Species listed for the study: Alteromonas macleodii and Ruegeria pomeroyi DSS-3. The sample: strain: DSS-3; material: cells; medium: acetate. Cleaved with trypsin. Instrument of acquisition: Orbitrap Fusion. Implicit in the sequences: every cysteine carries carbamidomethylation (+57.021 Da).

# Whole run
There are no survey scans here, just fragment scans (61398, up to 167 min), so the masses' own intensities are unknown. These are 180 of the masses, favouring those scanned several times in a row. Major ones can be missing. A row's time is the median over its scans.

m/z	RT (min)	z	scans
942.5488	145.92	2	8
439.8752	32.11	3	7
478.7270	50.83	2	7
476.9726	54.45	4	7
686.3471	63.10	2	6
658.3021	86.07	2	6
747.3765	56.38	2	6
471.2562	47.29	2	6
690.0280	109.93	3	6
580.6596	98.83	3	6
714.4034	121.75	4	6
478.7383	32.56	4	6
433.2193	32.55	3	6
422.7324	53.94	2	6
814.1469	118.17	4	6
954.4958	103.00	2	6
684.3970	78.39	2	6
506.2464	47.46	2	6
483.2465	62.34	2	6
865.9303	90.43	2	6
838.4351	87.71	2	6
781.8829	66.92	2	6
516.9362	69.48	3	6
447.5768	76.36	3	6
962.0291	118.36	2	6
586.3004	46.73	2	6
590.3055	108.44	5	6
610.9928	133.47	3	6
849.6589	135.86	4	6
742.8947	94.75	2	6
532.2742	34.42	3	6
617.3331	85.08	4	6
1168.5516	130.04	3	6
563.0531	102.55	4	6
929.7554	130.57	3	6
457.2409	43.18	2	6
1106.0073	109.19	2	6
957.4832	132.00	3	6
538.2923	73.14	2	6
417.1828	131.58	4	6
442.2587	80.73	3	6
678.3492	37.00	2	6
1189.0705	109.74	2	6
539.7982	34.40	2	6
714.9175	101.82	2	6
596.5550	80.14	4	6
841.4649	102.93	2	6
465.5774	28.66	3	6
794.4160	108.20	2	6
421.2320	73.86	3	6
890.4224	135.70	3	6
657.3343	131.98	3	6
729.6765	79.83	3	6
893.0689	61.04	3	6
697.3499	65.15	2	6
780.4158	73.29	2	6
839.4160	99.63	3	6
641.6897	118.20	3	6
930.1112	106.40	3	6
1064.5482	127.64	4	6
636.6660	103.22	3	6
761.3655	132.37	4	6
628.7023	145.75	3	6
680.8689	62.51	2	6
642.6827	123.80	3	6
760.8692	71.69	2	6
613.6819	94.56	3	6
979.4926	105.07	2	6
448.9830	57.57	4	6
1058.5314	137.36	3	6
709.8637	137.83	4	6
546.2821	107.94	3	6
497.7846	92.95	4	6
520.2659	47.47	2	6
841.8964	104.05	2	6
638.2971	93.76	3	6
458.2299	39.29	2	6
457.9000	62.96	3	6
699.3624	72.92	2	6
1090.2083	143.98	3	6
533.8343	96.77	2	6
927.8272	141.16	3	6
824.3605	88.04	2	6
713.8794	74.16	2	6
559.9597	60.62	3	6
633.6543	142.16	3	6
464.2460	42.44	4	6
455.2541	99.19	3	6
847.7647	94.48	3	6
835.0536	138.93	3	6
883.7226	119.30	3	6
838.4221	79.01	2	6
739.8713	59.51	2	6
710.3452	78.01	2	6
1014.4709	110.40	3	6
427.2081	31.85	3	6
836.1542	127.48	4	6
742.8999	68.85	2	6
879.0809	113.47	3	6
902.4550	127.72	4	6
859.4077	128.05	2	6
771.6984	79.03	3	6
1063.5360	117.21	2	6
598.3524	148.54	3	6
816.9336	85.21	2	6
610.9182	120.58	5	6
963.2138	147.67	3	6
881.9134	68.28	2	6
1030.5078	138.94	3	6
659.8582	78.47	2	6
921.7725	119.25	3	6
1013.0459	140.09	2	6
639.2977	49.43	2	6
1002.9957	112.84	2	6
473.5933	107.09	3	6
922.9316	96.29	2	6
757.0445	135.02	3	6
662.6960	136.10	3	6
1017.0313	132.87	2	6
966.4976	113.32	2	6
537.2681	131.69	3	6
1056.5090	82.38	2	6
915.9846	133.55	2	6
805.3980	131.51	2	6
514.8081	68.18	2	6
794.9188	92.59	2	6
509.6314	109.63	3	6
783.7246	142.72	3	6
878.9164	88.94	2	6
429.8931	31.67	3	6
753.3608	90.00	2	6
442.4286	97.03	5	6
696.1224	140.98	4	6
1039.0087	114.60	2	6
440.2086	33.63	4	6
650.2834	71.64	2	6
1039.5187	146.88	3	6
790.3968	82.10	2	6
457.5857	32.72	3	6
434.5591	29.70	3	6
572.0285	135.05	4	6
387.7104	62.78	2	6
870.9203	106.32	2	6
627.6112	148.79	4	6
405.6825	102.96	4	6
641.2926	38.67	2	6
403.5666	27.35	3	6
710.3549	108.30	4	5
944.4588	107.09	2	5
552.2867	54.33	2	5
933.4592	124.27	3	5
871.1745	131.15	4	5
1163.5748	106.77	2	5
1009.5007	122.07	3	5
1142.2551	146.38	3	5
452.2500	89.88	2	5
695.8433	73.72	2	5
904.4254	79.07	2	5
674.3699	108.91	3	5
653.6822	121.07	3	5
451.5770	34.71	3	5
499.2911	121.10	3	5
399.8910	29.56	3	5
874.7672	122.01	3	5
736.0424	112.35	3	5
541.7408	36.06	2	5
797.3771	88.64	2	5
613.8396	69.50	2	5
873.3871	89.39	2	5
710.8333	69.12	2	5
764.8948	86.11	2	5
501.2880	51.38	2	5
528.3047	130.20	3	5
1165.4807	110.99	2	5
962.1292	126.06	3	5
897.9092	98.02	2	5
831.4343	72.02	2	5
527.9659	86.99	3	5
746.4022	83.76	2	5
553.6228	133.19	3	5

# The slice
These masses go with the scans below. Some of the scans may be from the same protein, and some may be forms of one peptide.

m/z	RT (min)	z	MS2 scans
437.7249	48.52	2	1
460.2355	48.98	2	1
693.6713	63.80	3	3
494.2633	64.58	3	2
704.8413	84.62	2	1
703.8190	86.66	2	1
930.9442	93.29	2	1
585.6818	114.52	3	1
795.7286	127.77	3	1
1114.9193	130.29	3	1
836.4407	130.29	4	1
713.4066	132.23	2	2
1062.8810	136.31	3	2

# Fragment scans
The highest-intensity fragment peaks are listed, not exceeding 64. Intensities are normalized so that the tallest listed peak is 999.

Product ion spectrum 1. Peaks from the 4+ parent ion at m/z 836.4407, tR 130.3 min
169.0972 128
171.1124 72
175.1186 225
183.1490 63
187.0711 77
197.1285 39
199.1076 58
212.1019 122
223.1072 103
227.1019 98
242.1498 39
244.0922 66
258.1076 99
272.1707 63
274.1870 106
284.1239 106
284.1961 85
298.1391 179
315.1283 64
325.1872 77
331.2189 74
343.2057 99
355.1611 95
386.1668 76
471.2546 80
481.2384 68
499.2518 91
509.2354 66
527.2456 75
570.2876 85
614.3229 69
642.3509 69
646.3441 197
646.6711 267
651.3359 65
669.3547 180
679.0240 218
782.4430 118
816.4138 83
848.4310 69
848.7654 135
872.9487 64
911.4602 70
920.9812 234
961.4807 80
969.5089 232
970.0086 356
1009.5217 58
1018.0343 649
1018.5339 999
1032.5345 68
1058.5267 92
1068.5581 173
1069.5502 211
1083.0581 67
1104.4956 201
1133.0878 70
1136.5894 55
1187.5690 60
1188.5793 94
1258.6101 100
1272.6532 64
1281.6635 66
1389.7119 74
Assignments: 169.0972: internal PA, 171.1124: internal AV, 175.1186: y1, 187.0711: internal GE, 199.1076: internal TP, 242.1498: internal IQ, 244.0922: internal GEG, 258.1076: b3, 284.1961: internal IAV, 298.1391: internal PAE, 315.1283: b4, 331.2189: y2, 355.1611: internal PAEG, 386.1668: b5, 471.2546: a6, 481.2384: b6-H2O, 499.2518: b6, 527.2456: internal PAEGAT, 570.2876: b7, 614.3229: y15+++, 646.3441: y4, 646.6711: y16+++, 651.3359: b8-H2O, 669.3547: b8, 679.0240: y17+++, 782.4430: b9, 920.9812: y15++, 969.5089: y16++, 970.0086: y16++ iso1, 1009.5217: y17-NH3++, 1018.0343: y17++, 1018.5339: y17++ iso1, 1068.5581: y18++, 1136.5894: b13, 1188.5793: y21-NH3++, 1272.6532: y23-NH3++
Candidate: AGEGAIAVLPAEGATPPPIGTEVIQELDWERR
Confidence: very likely
Source protein: Alanine--tRNA ligase (SPO1923, Q5LS47)

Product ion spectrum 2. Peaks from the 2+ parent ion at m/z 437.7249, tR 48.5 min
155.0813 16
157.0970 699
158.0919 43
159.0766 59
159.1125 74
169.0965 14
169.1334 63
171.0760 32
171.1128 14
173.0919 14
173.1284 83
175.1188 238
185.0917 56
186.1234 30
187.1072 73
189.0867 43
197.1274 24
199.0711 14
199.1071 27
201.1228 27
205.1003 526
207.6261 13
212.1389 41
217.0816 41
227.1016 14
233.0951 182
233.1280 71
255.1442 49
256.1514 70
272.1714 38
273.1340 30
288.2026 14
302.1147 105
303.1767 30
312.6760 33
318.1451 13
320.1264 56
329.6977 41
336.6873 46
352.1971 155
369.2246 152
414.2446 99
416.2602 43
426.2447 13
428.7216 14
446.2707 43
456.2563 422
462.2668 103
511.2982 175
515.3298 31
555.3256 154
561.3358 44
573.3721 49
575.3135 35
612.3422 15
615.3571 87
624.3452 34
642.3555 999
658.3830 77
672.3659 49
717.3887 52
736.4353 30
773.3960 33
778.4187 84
Assignments: 157.0970: internal SP-CO, 158.0919: y1-NH3, 159.1125: internal SV-CO, 169.0965: internal SV-H2O, 175.1188: y1, 185.0917: internal SP, 187.1072: internal SV, 205.1003: a2, 233.0951: b2, 255.1442: y2-NH3, 272.1714: y2, 302.1147: b3-H2O, 312.6760: y6-H2O++, 318.1451: internal MSV, 320.1264: b3, 352.1971: y3-NH3, 369.2246: y3, 428.7216: precursor-H2O++, 456.2563: y4, 555.3256: y5, 624.3452: y6-H2O, 642.3555: y6, 773.3960: y7
Candidate: TMSVSPPR
Confidence: near certain
Source protein: Alanine--tRNA ligase (SPO1923, Q5LS47)

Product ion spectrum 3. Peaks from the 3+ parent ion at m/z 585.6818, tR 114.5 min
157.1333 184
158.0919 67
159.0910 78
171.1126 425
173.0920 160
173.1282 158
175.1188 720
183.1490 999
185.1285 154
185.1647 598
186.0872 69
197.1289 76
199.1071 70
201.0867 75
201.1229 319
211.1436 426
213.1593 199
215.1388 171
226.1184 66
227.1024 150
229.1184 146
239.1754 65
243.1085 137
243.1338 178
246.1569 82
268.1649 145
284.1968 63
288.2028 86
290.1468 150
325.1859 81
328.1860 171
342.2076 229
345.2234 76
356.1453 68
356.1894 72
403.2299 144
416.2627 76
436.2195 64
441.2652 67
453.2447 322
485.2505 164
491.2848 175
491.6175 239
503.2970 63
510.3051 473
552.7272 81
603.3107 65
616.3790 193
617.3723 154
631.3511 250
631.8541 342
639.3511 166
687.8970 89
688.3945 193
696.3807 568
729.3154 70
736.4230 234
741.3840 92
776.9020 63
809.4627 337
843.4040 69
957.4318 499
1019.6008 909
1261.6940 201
Assignments: 158.0919: y1-NH3, 171.1126: b2, 175.1188: y1, 243.1085: internal GGQ, 268.1649: internal PLG, 284.1968: b3, 290.1468: y2, 325.1859: internal PLGG, 328.1860: internal VID, 403.2299: y3, 453.2447: internal PLGGQ, 491.2848: y14+++, 491.6175: y14+++ iso1, 510.3051: y9++, 617.3723: internal PLLGHV, 631.3511: y12++, 631.8541: y12++ iso1, 639.3511: y5, 687.8970: y13++, 696.3807: y6, 809.4627: y7, 1019.6008: y9, 1261.6940: y12
Candidate: GLLPLGGQPLLGHVIDR
Confidence: near certain
Source protein: Molybdenum cofactor guanylyltransferase (mobA, Q5LX91)

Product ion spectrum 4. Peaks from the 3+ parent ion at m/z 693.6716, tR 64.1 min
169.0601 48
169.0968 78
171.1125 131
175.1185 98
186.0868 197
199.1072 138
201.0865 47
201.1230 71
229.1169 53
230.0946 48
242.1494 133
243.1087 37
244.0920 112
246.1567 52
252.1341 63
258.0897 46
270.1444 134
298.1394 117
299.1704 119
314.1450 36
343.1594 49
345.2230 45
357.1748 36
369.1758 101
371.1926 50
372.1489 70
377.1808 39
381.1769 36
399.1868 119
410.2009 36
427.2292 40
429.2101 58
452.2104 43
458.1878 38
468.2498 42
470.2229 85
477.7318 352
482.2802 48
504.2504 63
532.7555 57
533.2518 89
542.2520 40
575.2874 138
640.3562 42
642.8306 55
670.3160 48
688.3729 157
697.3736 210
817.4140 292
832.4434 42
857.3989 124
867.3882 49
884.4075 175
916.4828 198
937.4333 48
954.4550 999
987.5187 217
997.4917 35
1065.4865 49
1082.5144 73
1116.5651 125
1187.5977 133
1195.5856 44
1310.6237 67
Assignments: 171.1125: b2, 175.1185: y1, 186.0868: internal GQ, 201.1230: internal DL-CO, 229.1169: internal DL, 230.0946: internal PC-CO, 242.1494: internal LQ, 243.1087: internal GQG, 244.0920: internal DQ, 246.1567: y2, 258.0897: internal PC, 299.1704: b3, 314.1450: internal GQGA, 343.1594: internal DQV, 345.2230: y3, 357.1748: internal DLQ, 372.1489: internal QGAD, 410.2009: b5-NH3, 427.2292: b5, 429.2101: y8++, 458.1878: internal DQVD, 477.7318: y9++, 482.2802: y4, 532.7555: y10-H2O++, 533.2518: y10-NH3++, 542.2520: b6, 640.3562: y6, 670.3160: b7, 697.3736: y7, 857.3989: y8, 867.3882: b9-NH3, 884.4075: b9, 937.4333: y9-NH3, 954.4550: y9, 997.4917: b10, 1065.4865: y10-NH3, 1082.5144: y10, 1195.5856: y11, 1310.6237: y12
Candidate: IGQGADQVDLQPCGGTHVAR
Confidence: near certain
Source protein: Alanine--tRNA ligase (SPO1923, Q5LS47)
Further peaks fit a co-eluting peptide: TPAEAVELANNTR, charge 2, m/z 693.35; its peaks: 199.1072: b2, 270.1444: b3, 399.1868: b4, 470.2229: b5, 504.2504: y4, 575.2874: y5, 688.3729: y6, 817.4140: y7, 916.4828: y8, 987.5187: y9, 1116.5651: y10, 1187.5977: y11

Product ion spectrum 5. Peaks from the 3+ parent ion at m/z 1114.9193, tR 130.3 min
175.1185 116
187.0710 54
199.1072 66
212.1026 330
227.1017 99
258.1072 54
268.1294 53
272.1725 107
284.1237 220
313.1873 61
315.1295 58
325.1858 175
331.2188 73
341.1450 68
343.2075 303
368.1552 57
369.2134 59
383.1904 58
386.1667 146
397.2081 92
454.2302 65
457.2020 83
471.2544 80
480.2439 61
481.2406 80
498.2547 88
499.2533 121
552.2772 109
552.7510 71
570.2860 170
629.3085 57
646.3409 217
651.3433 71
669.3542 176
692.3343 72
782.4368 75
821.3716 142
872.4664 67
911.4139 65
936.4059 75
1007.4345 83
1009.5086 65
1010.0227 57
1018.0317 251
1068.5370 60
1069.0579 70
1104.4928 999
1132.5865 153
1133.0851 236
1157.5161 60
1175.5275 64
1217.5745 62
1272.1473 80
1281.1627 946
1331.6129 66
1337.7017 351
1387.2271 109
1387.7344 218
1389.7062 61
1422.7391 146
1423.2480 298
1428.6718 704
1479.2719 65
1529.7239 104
The same neutral mass as scan 1, in a different charge state and at about the same time. The peaks in common include scan 1's b6, b7, b8, b9, y1, y2, y4 and y17++.
Assignments: 175.1185: y1, 187.0710: internal GE, 199.1072: internal TP, 258.1072: b3, 313.1873: internal GAIA, 315.1295: b4, 331.2188: y2, 368.1552: b5-H2O, 369.2134: internal PIGT, 386.1667: b5, 471.2544: a6, 481.2406: b6-H2O, 498.2547: internal PIGTE, 499.2533: b6, 552.2772: b7-H2O, 570.2860: b7, 629.3085: y4-NH3, 646.3409: y4, 651.3433: b8-H2O, 669.3542: b8, 782.4368: b9, 1009.5086: y17-NH3++, 1018.0317: y17++, 1132.5865: y20++, 1133.0851: y20++ iso1, 1272.1473: y23-H2O++, 1281.1627: y23++, 1337.7017: y24++, 1387.2271: y25++, 1387.7344: y25++ iso1, 1422.7391: y26++, 1423.2480: y26++ iso1, 1479.2719: y27++
Candidate: AGEGAIAVLPAEGATPPPIGTEVIQELDWERR
Confidence: very likely
Source protein: Alanine--tRNA ligase (SPO1923, Q5LS47)
Further peaks fit a co-eluting peptide: YTPSTTFETFPFPEGLTPNIPADEYADAPR, charge 3, m/z 1115.53; its peaks: 272.1725: y2, 343.2075: y3, 692.3343: y6, 821.3716: y7, 936.4059: y8, 1007.4345: y9, 1104.4928: y10, 1175.5275: b10, 1217.5745: y11, 1331.6129: y12, 1428.6718: y13, 1529.7239: y14

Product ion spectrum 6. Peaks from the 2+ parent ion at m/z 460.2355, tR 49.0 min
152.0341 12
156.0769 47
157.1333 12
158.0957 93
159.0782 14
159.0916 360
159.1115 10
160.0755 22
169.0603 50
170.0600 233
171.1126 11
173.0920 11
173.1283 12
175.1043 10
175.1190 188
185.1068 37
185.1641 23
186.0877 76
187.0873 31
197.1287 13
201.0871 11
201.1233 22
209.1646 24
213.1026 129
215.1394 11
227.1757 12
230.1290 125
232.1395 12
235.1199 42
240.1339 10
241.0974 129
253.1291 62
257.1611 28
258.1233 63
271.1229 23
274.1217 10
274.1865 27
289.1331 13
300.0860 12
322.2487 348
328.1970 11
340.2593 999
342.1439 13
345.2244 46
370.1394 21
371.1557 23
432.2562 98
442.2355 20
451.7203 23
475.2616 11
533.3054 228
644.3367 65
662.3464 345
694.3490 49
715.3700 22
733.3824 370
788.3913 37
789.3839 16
Assignments: 159.0782: internal SA, 159.0916: immonium W, 171.1126: internal AV, 173.0920: internal AE-CO, 175.1190: y1, 201.0871: internal AE, 230.1290: a2, 257.1611: y2-NH3, 258.1233: b2, 274.1865: y2, 328.1970: y3-NH3, 345.2244: y3, 432.2562: y4, 451.7203: precursor-NH3++, 533.3054: y5, 644.3367: y6-H2O, 662.3464: y6, 715.3700: y7-H2O, 733.3824: y7
Candidate: WAETSAVR
Confidence: near certain
Source protein: 6-carboxy-5,6,7,8-tetrahydropterin synthase (SPO3903, Q5LM12)

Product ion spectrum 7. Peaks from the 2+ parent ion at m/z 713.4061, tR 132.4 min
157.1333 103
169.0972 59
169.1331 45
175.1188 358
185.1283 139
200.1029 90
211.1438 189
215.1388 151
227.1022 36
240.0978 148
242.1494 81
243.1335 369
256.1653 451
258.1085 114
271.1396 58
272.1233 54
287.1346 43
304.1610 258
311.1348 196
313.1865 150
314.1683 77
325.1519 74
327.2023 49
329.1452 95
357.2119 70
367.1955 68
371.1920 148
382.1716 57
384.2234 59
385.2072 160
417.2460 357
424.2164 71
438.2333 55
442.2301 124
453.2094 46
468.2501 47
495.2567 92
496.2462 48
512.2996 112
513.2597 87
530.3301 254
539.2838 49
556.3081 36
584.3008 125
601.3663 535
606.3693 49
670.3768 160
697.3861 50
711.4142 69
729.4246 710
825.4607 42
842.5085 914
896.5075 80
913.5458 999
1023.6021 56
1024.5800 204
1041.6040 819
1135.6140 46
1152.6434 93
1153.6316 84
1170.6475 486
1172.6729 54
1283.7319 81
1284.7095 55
Assignments: 157.1333: internal AL-CO, 175.1188: y1, 185.1283: internal AL, 200.1029: internal QA, 215.1388: internal LE-CO, 240.0978: internal EQ-H2O, 242.1494: internal LQ, 243.1335: internal LE, 256.1653: b3, 258.1085: internal EQ, 287.1346: y2-NH3, 304.1610: y2, 311.1348: internal EQA-H2O, 313.1865: internal QAL, 314.1683: internal ALE, 329.1452: internal EQA, 357.2119: a4, 367.1955: b4-H2O, 371.1920: internal LEQ, 384.2234: internal ALQA, 385.2072: b4, 417.2460: y3, 442.2301: internal ALEQ, 495.2567: b5-H2O, 512.2996: y9-H2O++, 530.3301: y4, 556.3081: a6, 584.3008: b6, 601.3663: y5, 697.3861: b7, 711.4142: y6-H2O, 729.4246: y6, 842.5085: y7, 913.5458: y8, 1023.6021: y9-H2O, 1024.5800: y9-NH3, 1041.6040: y9, 1152.6434: y10-H2O, 1170.6475: y10, 1283.7319: y11
Candidate: AALEQALQALIER
Confidence: near certain
Source protein: Alanine--tRNA ligase (SPO1923, Q5LS47)

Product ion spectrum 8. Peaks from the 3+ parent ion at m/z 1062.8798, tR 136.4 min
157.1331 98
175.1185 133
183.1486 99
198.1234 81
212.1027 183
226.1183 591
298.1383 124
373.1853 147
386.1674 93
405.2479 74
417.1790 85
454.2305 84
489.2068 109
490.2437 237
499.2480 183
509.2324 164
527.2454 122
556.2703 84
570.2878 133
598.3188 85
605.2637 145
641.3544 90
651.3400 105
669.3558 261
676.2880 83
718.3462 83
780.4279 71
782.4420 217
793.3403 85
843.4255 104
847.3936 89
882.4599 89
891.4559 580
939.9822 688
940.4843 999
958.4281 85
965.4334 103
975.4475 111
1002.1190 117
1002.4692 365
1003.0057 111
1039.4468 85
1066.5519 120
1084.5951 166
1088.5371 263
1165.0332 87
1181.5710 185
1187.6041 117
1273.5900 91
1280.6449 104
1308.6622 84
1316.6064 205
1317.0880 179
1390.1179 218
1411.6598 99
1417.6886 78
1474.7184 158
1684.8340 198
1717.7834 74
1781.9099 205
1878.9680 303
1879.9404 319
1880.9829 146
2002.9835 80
Against scan 1, this peptide measures about 156.12 Da lighter. Shared peaks include that scan's b5, b6, b7, b8, b9 and y1. Moved by the same mass, divided by the ion's charge: that scan's y16++ to 891.4559 (y15++ here), y17++ to 939.9822 (y16++ here).
Assignments: 175.1185: y1, 298.1383: internal PAE, 386.1674: b5, 405.2479: internal PPPI, 490.2437: y3, 499.2480: b6, 527.2454: internal PAEGAT, 570.2878: b7, 605.2637: y4, 651.3400: b8-H2O, 669.3558: b8, 718.3462: y5, 782.4420: b9, 847.3936: y6, 882.4599: y15-H2O++, 891.4559: y15++, 939.9822: y16++, 940.4843: y16++ iso1, 958.4281: y7-NH3, 975.4475: y7, 1088.5371: y8, 1187.6041: y9, 1308.6622: b15, 1417.6886: y11, 1474.7184: y12, 1684.8340: y14, 1781.9099: y15, 1878.9680: y16
Candidate: AGEGAIAVLPAEGATPPPIGTEVIQELDWER
Confidence: near certain
Source protein: Alanine--tRNA ligase (SPO1923, Q5LS47)

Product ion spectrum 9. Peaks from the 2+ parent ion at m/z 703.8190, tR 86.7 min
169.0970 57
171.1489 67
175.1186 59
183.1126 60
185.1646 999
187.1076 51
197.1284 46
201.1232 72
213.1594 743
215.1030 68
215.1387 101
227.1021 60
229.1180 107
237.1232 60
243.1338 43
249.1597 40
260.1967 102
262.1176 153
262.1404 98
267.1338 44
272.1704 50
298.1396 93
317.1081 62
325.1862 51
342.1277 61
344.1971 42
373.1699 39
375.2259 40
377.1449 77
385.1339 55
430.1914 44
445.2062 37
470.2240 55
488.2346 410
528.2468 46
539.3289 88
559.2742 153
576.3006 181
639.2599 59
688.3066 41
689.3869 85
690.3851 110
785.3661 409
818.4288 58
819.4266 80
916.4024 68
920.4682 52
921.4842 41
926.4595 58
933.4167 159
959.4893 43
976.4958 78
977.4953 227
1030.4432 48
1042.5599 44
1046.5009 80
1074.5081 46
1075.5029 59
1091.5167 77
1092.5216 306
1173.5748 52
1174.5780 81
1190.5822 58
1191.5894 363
Assignments: 201.1232: a2, 229.1180: b2, 262.1404: y2, 298.1396: internal PEA, 342.1277: internal PED, 373.1699: y3-H2O, 377.1449: internal DFN, 470.2240: y4-H2O, 488.2346: y4, 559.2742: y5, 639.2599: internal PEAPED, 688.3066: y6, 785.3661: y7, 916.4024: y8, 1030.4432: y9
Candidate: LDFNMPEAPEDK via the M+1 peak
Confidence: near certain
Source protein: Alanine--tRNA ligase (SPO1923, Q5LS47)

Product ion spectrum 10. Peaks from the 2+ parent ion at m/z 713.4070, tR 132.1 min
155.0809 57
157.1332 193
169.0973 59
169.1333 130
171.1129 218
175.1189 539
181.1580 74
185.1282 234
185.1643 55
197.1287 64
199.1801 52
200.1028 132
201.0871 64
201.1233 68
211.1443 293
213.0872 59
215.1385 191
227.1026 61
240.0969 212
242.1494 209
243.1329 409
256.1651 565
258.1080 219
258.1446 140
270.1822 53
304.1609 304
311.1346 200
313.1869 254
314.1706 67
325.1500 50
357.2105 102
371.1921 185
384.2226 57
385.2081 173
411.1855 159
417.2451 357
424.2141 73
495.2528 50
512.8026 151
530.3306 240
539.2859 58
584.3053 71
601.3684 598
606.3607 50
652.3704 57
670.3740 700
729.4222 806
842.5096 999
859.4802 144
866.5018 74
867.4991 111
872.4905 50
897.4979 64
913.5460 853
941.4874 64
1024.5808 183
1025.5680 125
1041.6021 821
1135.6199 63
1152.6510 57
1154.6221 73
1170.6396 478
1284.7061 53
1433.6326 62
Same precursor as scan 7 and at about the same time. Shared peaks include that scan's y3, y4, y5, y6, y7, y8, y9 and y10.
Assignments: 157.1332: internal AL-CO, 175.1189: y1, 185.1282: internal AL, 200.1028: internal QA, 215.1385: internal LE-CO, 240.0969: internal EQ-H2O, 242.1494: internal LQ, 243.1329: internal LE, 256.1651: b3, 258.1080: internal EQ, 304.1609: y2, 313.1869: internal QAL, 314.1706: internal ALE, 357.2105: a4, 371.1921: internal LEQ, 384.2226: internal ALQA, 385.2081: b4, 417.2451: y3, 495.2528: b5-H2O, 530.3306: y4, 584.3053: b6, 601.3684: y5, 729.4222: y6, 842.5096: y7, 913.5460: y8, 1024.5808: y9-NH3, 1041.6021: y9, 1170.6396: y10
Candidate: AALEQALQALIER
Confidence: near certain
Source protein: Alanine--tRNA ligase (SPO1923, Q5LS47)

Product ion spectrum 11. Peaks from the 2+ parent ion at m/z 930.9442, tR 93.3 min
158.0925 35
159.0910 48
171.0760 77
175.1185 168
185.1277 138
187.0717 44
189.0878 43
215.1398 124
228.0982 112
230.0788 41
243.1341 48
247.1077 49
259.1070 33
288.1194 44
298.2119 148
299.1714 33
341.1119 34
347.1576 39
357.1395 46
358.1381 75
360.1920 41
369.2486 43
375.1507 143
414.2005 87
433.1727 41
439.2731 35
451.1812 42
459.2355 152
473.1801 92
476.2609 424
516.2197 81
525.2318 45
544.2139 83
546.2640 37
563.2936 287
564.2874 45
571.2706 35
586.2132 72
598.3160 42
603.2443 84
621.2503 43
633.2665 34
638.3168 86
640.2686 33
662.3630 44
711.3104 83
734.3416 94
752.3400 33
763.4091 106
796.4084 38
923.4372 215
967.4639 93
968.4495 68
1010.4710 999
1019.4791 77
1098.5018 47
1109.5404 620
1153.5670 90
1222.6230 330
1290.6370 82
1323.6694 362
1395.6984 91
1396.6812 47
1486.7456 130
Assignments: 158.0925: y1-NH3, 171.0760: b2-H2O, 175.1185: y1, 187.0717: internal GE, 189.0878: b2, 215.1398: internal TL, 228.0982: b3-H2O, 288.1194: internal TGE, 347.1576: a4, 357.1395: b4-H2O, 375.1507: b4, 451.1812: internal TGEY, 459.2355: y4-NH3, 476.2609: y4, 546.2640: y5-NH3, 563.2936: y5, 621.2503: b6-H2O, 662.3630: y6, 734.3416: b7-H2O, 752.3400: b7, 763.4091: y7, 923.4372: y8, 1010.4710: y9, 1109.5404: y10, 1222.6230: y11, 1323.6694: y12, 1486.7456: y13
Candidate: STGEYTLVSCTVSPGFR
Confidence: near certain
Source protein: DUF985 domain-containing protein (SPO2479, Q5LQL0)

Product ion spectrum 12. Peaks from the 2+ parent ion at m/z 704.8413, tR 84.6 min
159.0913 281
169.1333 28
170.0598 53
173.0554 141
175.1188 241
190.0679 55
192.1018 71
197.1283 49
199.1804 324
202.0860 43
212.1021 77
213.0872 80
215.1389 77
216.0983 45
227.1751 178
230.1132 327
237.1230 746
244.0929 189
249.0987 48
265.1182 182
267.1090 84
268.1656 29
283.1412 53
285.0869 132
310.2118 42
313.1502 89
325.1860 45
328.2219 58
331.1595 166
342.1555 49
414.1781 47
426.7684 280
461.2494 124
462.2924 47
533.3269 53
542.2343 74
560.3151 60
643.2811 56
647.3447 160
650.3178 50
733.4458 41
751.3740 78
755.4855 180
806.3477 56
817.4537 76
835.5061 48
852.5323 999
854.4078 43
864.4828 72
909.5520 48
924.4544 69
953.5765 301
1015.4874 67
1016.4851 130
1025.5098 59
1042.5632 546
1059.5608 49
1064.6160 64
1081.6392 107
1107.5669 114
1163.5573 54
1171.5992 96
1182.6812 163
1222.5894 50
Assignments: 159.0913: immonium W, 462.2924: y4, 533.3269: y5, 733.4458: y7, 864.4828: y8, 1107.5669: y11, 1222.5894: y12
Candidate: WDGGEMTVATTIK
Confidence: very likely
Source protein: Alanine--tRNA ligase (SPO1923, Q5LS47)
Further peaks fit a co-eluting peptide: TYYTAGFHEPGAGLSVATNR, charge 3, m/z 704.68; its peaks: 175.1188: y1, 265.1182: b2, 560.3151: y5, 647.3447: y6, 817.4537: y8, 1042.5632: y11, 1171.5992: y12

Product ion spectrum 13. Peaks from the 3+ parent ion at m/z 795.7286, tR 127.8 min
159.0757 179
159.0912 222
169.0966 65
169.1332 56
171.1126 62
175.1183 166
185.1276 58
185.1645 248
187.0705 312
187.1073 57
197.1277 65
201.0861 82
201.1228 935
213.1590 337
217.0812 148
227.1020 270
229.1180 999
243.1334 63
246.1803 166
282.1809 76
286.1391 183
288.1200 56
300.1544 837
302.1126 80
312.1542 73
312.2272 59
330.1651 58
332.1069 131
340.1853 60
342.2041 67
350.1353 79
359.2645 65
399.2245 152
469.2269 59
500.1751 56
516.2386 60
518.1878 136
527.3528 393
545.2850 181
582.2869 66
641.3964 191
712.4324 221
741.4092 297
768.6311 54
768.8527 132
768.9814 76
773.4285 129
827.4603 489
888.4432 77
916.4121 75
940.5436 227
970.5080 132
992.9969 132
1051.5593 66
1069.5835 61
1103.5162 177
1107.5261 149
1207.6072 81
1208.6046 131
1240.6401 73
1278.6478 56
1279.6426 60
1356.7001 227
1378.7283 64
Assignments: 159.0757: internal DA-CO, 159.0912: immonium W, 169.0966: internal PA, 171.1126: internal AV, 185.1276: internal LA, 185.1645: internal LV-CO, 187.0705: internal DA, 187.1073: internal VS, 201.0861: internal AE, 201.1228: a2, 213.1590: internal LV, 217.0812: internal SE, 229.1180: b2, 243.1334: internal EL, 246.1803: y2, 282.1809: internal PAL, 288.1200: internal TDA, 300.1544: b3, 302.1126: internal DW, 312.1542: internal ITD-H2O, 330.1651: internal ITD, 332.1069: internal SED, 359.2645: y3, 399.2245: b4, 518.1878: internal SEDW, 527.3528: y5, 641.3964: y6, 712.4324: y7, 827.4603: y8, 940.5436: y9, 1069.5835: y10, 1356.7001: y13
Candidate: DLAVSEDWITDAELDANPALVK
Confidence: near certain
Source protein: Alanine--tRNA ligase (SPO1923, Q5LS47)

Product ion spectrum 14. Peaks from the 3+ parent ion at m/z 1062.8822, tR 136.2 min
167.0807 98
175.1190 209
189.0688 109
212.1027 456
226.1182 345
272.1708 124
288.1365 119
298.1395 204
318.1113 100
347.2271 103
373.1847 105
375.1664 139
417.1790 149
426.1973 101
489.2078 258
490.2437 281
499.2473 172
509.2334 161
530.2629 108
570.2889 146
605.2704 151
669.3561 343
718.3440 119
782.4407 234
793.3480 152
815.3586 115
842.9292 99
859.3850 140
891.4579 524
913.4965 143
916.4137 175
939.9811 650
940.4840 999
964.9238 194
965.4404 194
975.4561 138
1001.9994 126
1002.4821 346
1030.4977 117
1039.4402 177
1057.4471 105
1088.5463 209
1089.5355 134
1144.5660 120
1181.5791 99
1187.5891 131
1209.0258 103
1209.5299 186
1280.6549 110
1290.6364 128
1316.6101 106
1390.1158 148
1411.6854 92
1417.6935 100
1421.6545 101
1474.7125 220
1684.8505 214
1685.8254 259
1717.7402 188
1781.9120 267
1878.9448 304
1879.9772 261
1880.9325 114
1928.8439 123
The same precursor as scan 8 and at about the same time. Recurring here: scan 8's y9, y11, y12, y14, y15, y15++, y16 and y16++.
Assignments: 175.1190: y1, 298.1395: internal PAE, 426.1973: internal PAEGA, 490.2437: y3, 499.2473: b6, 570.2889: b7, 605.2704: y4, 669.3561: b8, 718.3440: y5, 782.4407: b9, 842.9292: y14++, 891.4579: y15++, 939.9811: y16++, 940.4840: y16++ iso1, 975.4561: y7, 1088.5463: y8, 1187.5891: y9, 1417.6935: y11, 1474.7125: y12, 1684.8505: y14, 1781.9120: y15, 1878.9448: y16
Candidate: AGEGAIAVLPAEGATPPPIGTEVIQELDWER
Confidence: near certain
Source protein: Alanine--tRNA ligase (SPO1923, Q5LS47)

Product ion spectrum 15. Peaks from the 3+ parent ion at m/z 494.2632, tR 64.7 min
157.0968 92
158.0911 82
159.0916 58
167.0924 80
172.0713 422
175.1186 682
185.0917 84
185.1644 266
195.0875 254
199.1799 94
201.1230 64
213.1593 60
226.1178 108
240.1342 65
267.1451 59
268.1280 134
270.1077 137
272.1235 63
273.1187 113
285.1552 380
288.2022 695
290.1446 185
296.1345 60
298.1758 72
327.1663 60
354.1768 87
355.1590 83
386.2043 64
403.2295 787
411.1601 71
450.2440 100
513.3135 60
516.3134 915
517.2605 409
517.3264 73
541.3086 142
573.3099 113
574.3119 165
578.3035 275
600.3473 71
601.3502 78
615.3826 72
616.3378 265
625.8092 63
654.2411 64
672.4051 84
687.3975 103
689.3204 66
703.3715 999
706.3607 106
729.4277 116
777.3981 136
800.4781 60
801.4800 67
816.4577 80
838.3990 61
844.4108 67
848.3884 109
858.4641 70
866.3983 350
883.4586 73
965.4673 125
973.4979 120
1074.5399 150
Assignments: 158.0911: y1-NH3, 175.1186: y1, 185.1644: a2, 213.1593: b2, 273.1187: y2-NH3, 290.1446: y2, 296.1345: internal GHT, 386.2043: y3-NH3, 403.2295: y3, 411.1601: internal GHTD, 516.3134: y4, 615.3826: y5, 625.8092: y12-H2O++, 672.4051: y6, 729.4277: y7, 838.3990: a9, 848.3884: b9-H2O, 858.4641: y8, 866.3983: b9, 965.4673: b10, 973.4979: y9, 1074.5399: y10
Candidate: VIGHTDEGGVILDR
Confidence: near certain
Source protein: Alanine--tRNA ligase (SPO1923, Q5LS47)

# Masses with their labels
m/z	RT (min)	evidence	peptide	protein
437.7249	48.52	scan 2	TMSVSPPR	Alanine--tRNA ligase (Q5LS47)
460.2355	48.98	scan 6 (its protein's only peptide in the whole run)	WAETSAVR	6-carboxy-5,6,7,8-tetrahydropterin synthase (Q5LM12) (rests on one peptide)
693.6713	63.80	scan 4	IGQGADQVDLQPCGGTHVAR	Alanine--tRNA ligase (Q5LS47)
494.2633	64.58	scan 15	VIGHTDEGGVILDR	Alanine--tRNA ligase (Q5LS47)
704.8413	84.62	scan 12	WDGGEMTVATTIK	Alanine--tRNA ligase (Q5LS47)
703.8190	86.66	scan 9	LDFNMPEAPEDK via the M+1 peak	Alanine--tRNA ligase (Q5LS47)
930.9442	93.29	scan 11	STGEYTLVSCTVSPGFR	DUF985 domain-containing protein (Q5LQL0)
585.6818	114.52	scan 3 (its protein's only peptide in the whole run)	GLLPLGGQPLLGHVIDR	mobA (rests on one peptide)
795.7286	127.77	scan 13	DLAVSEDWITDAELDANPALVK	Alanine--tRNA ligase (Q5LS47)
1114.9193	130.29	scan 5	AGEGAIAVLPAEGATPPPIGTEVIQELDWERR	Alanine--tRNA ligase (Q5LS47)
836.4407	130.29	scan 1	AGEGAIAVLPAEGATPPPIGTEVIQELDWERR	Alanine--tRNA ligase (Q5LS47)
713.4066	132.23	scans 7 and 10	AALEQALQALIER	Alanine--tRNA ligase (Q5LS47)
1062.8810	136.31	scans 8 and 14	AGEGAIAVLPAEGATPPPIGTEVIQELDWER	Alanine--tRNA ligase (Q5LS47)

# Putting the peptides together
- Scans 1, 2, 4, 5, 7, 8, 9, 10, 12, 13, 14 and 15: 9 peptides of Alanine--tRNA ligase (SPO1923, Q5LS47). These scans cover residues 20-33, 52-96, 129-183 and 193-212 of its 240 residues.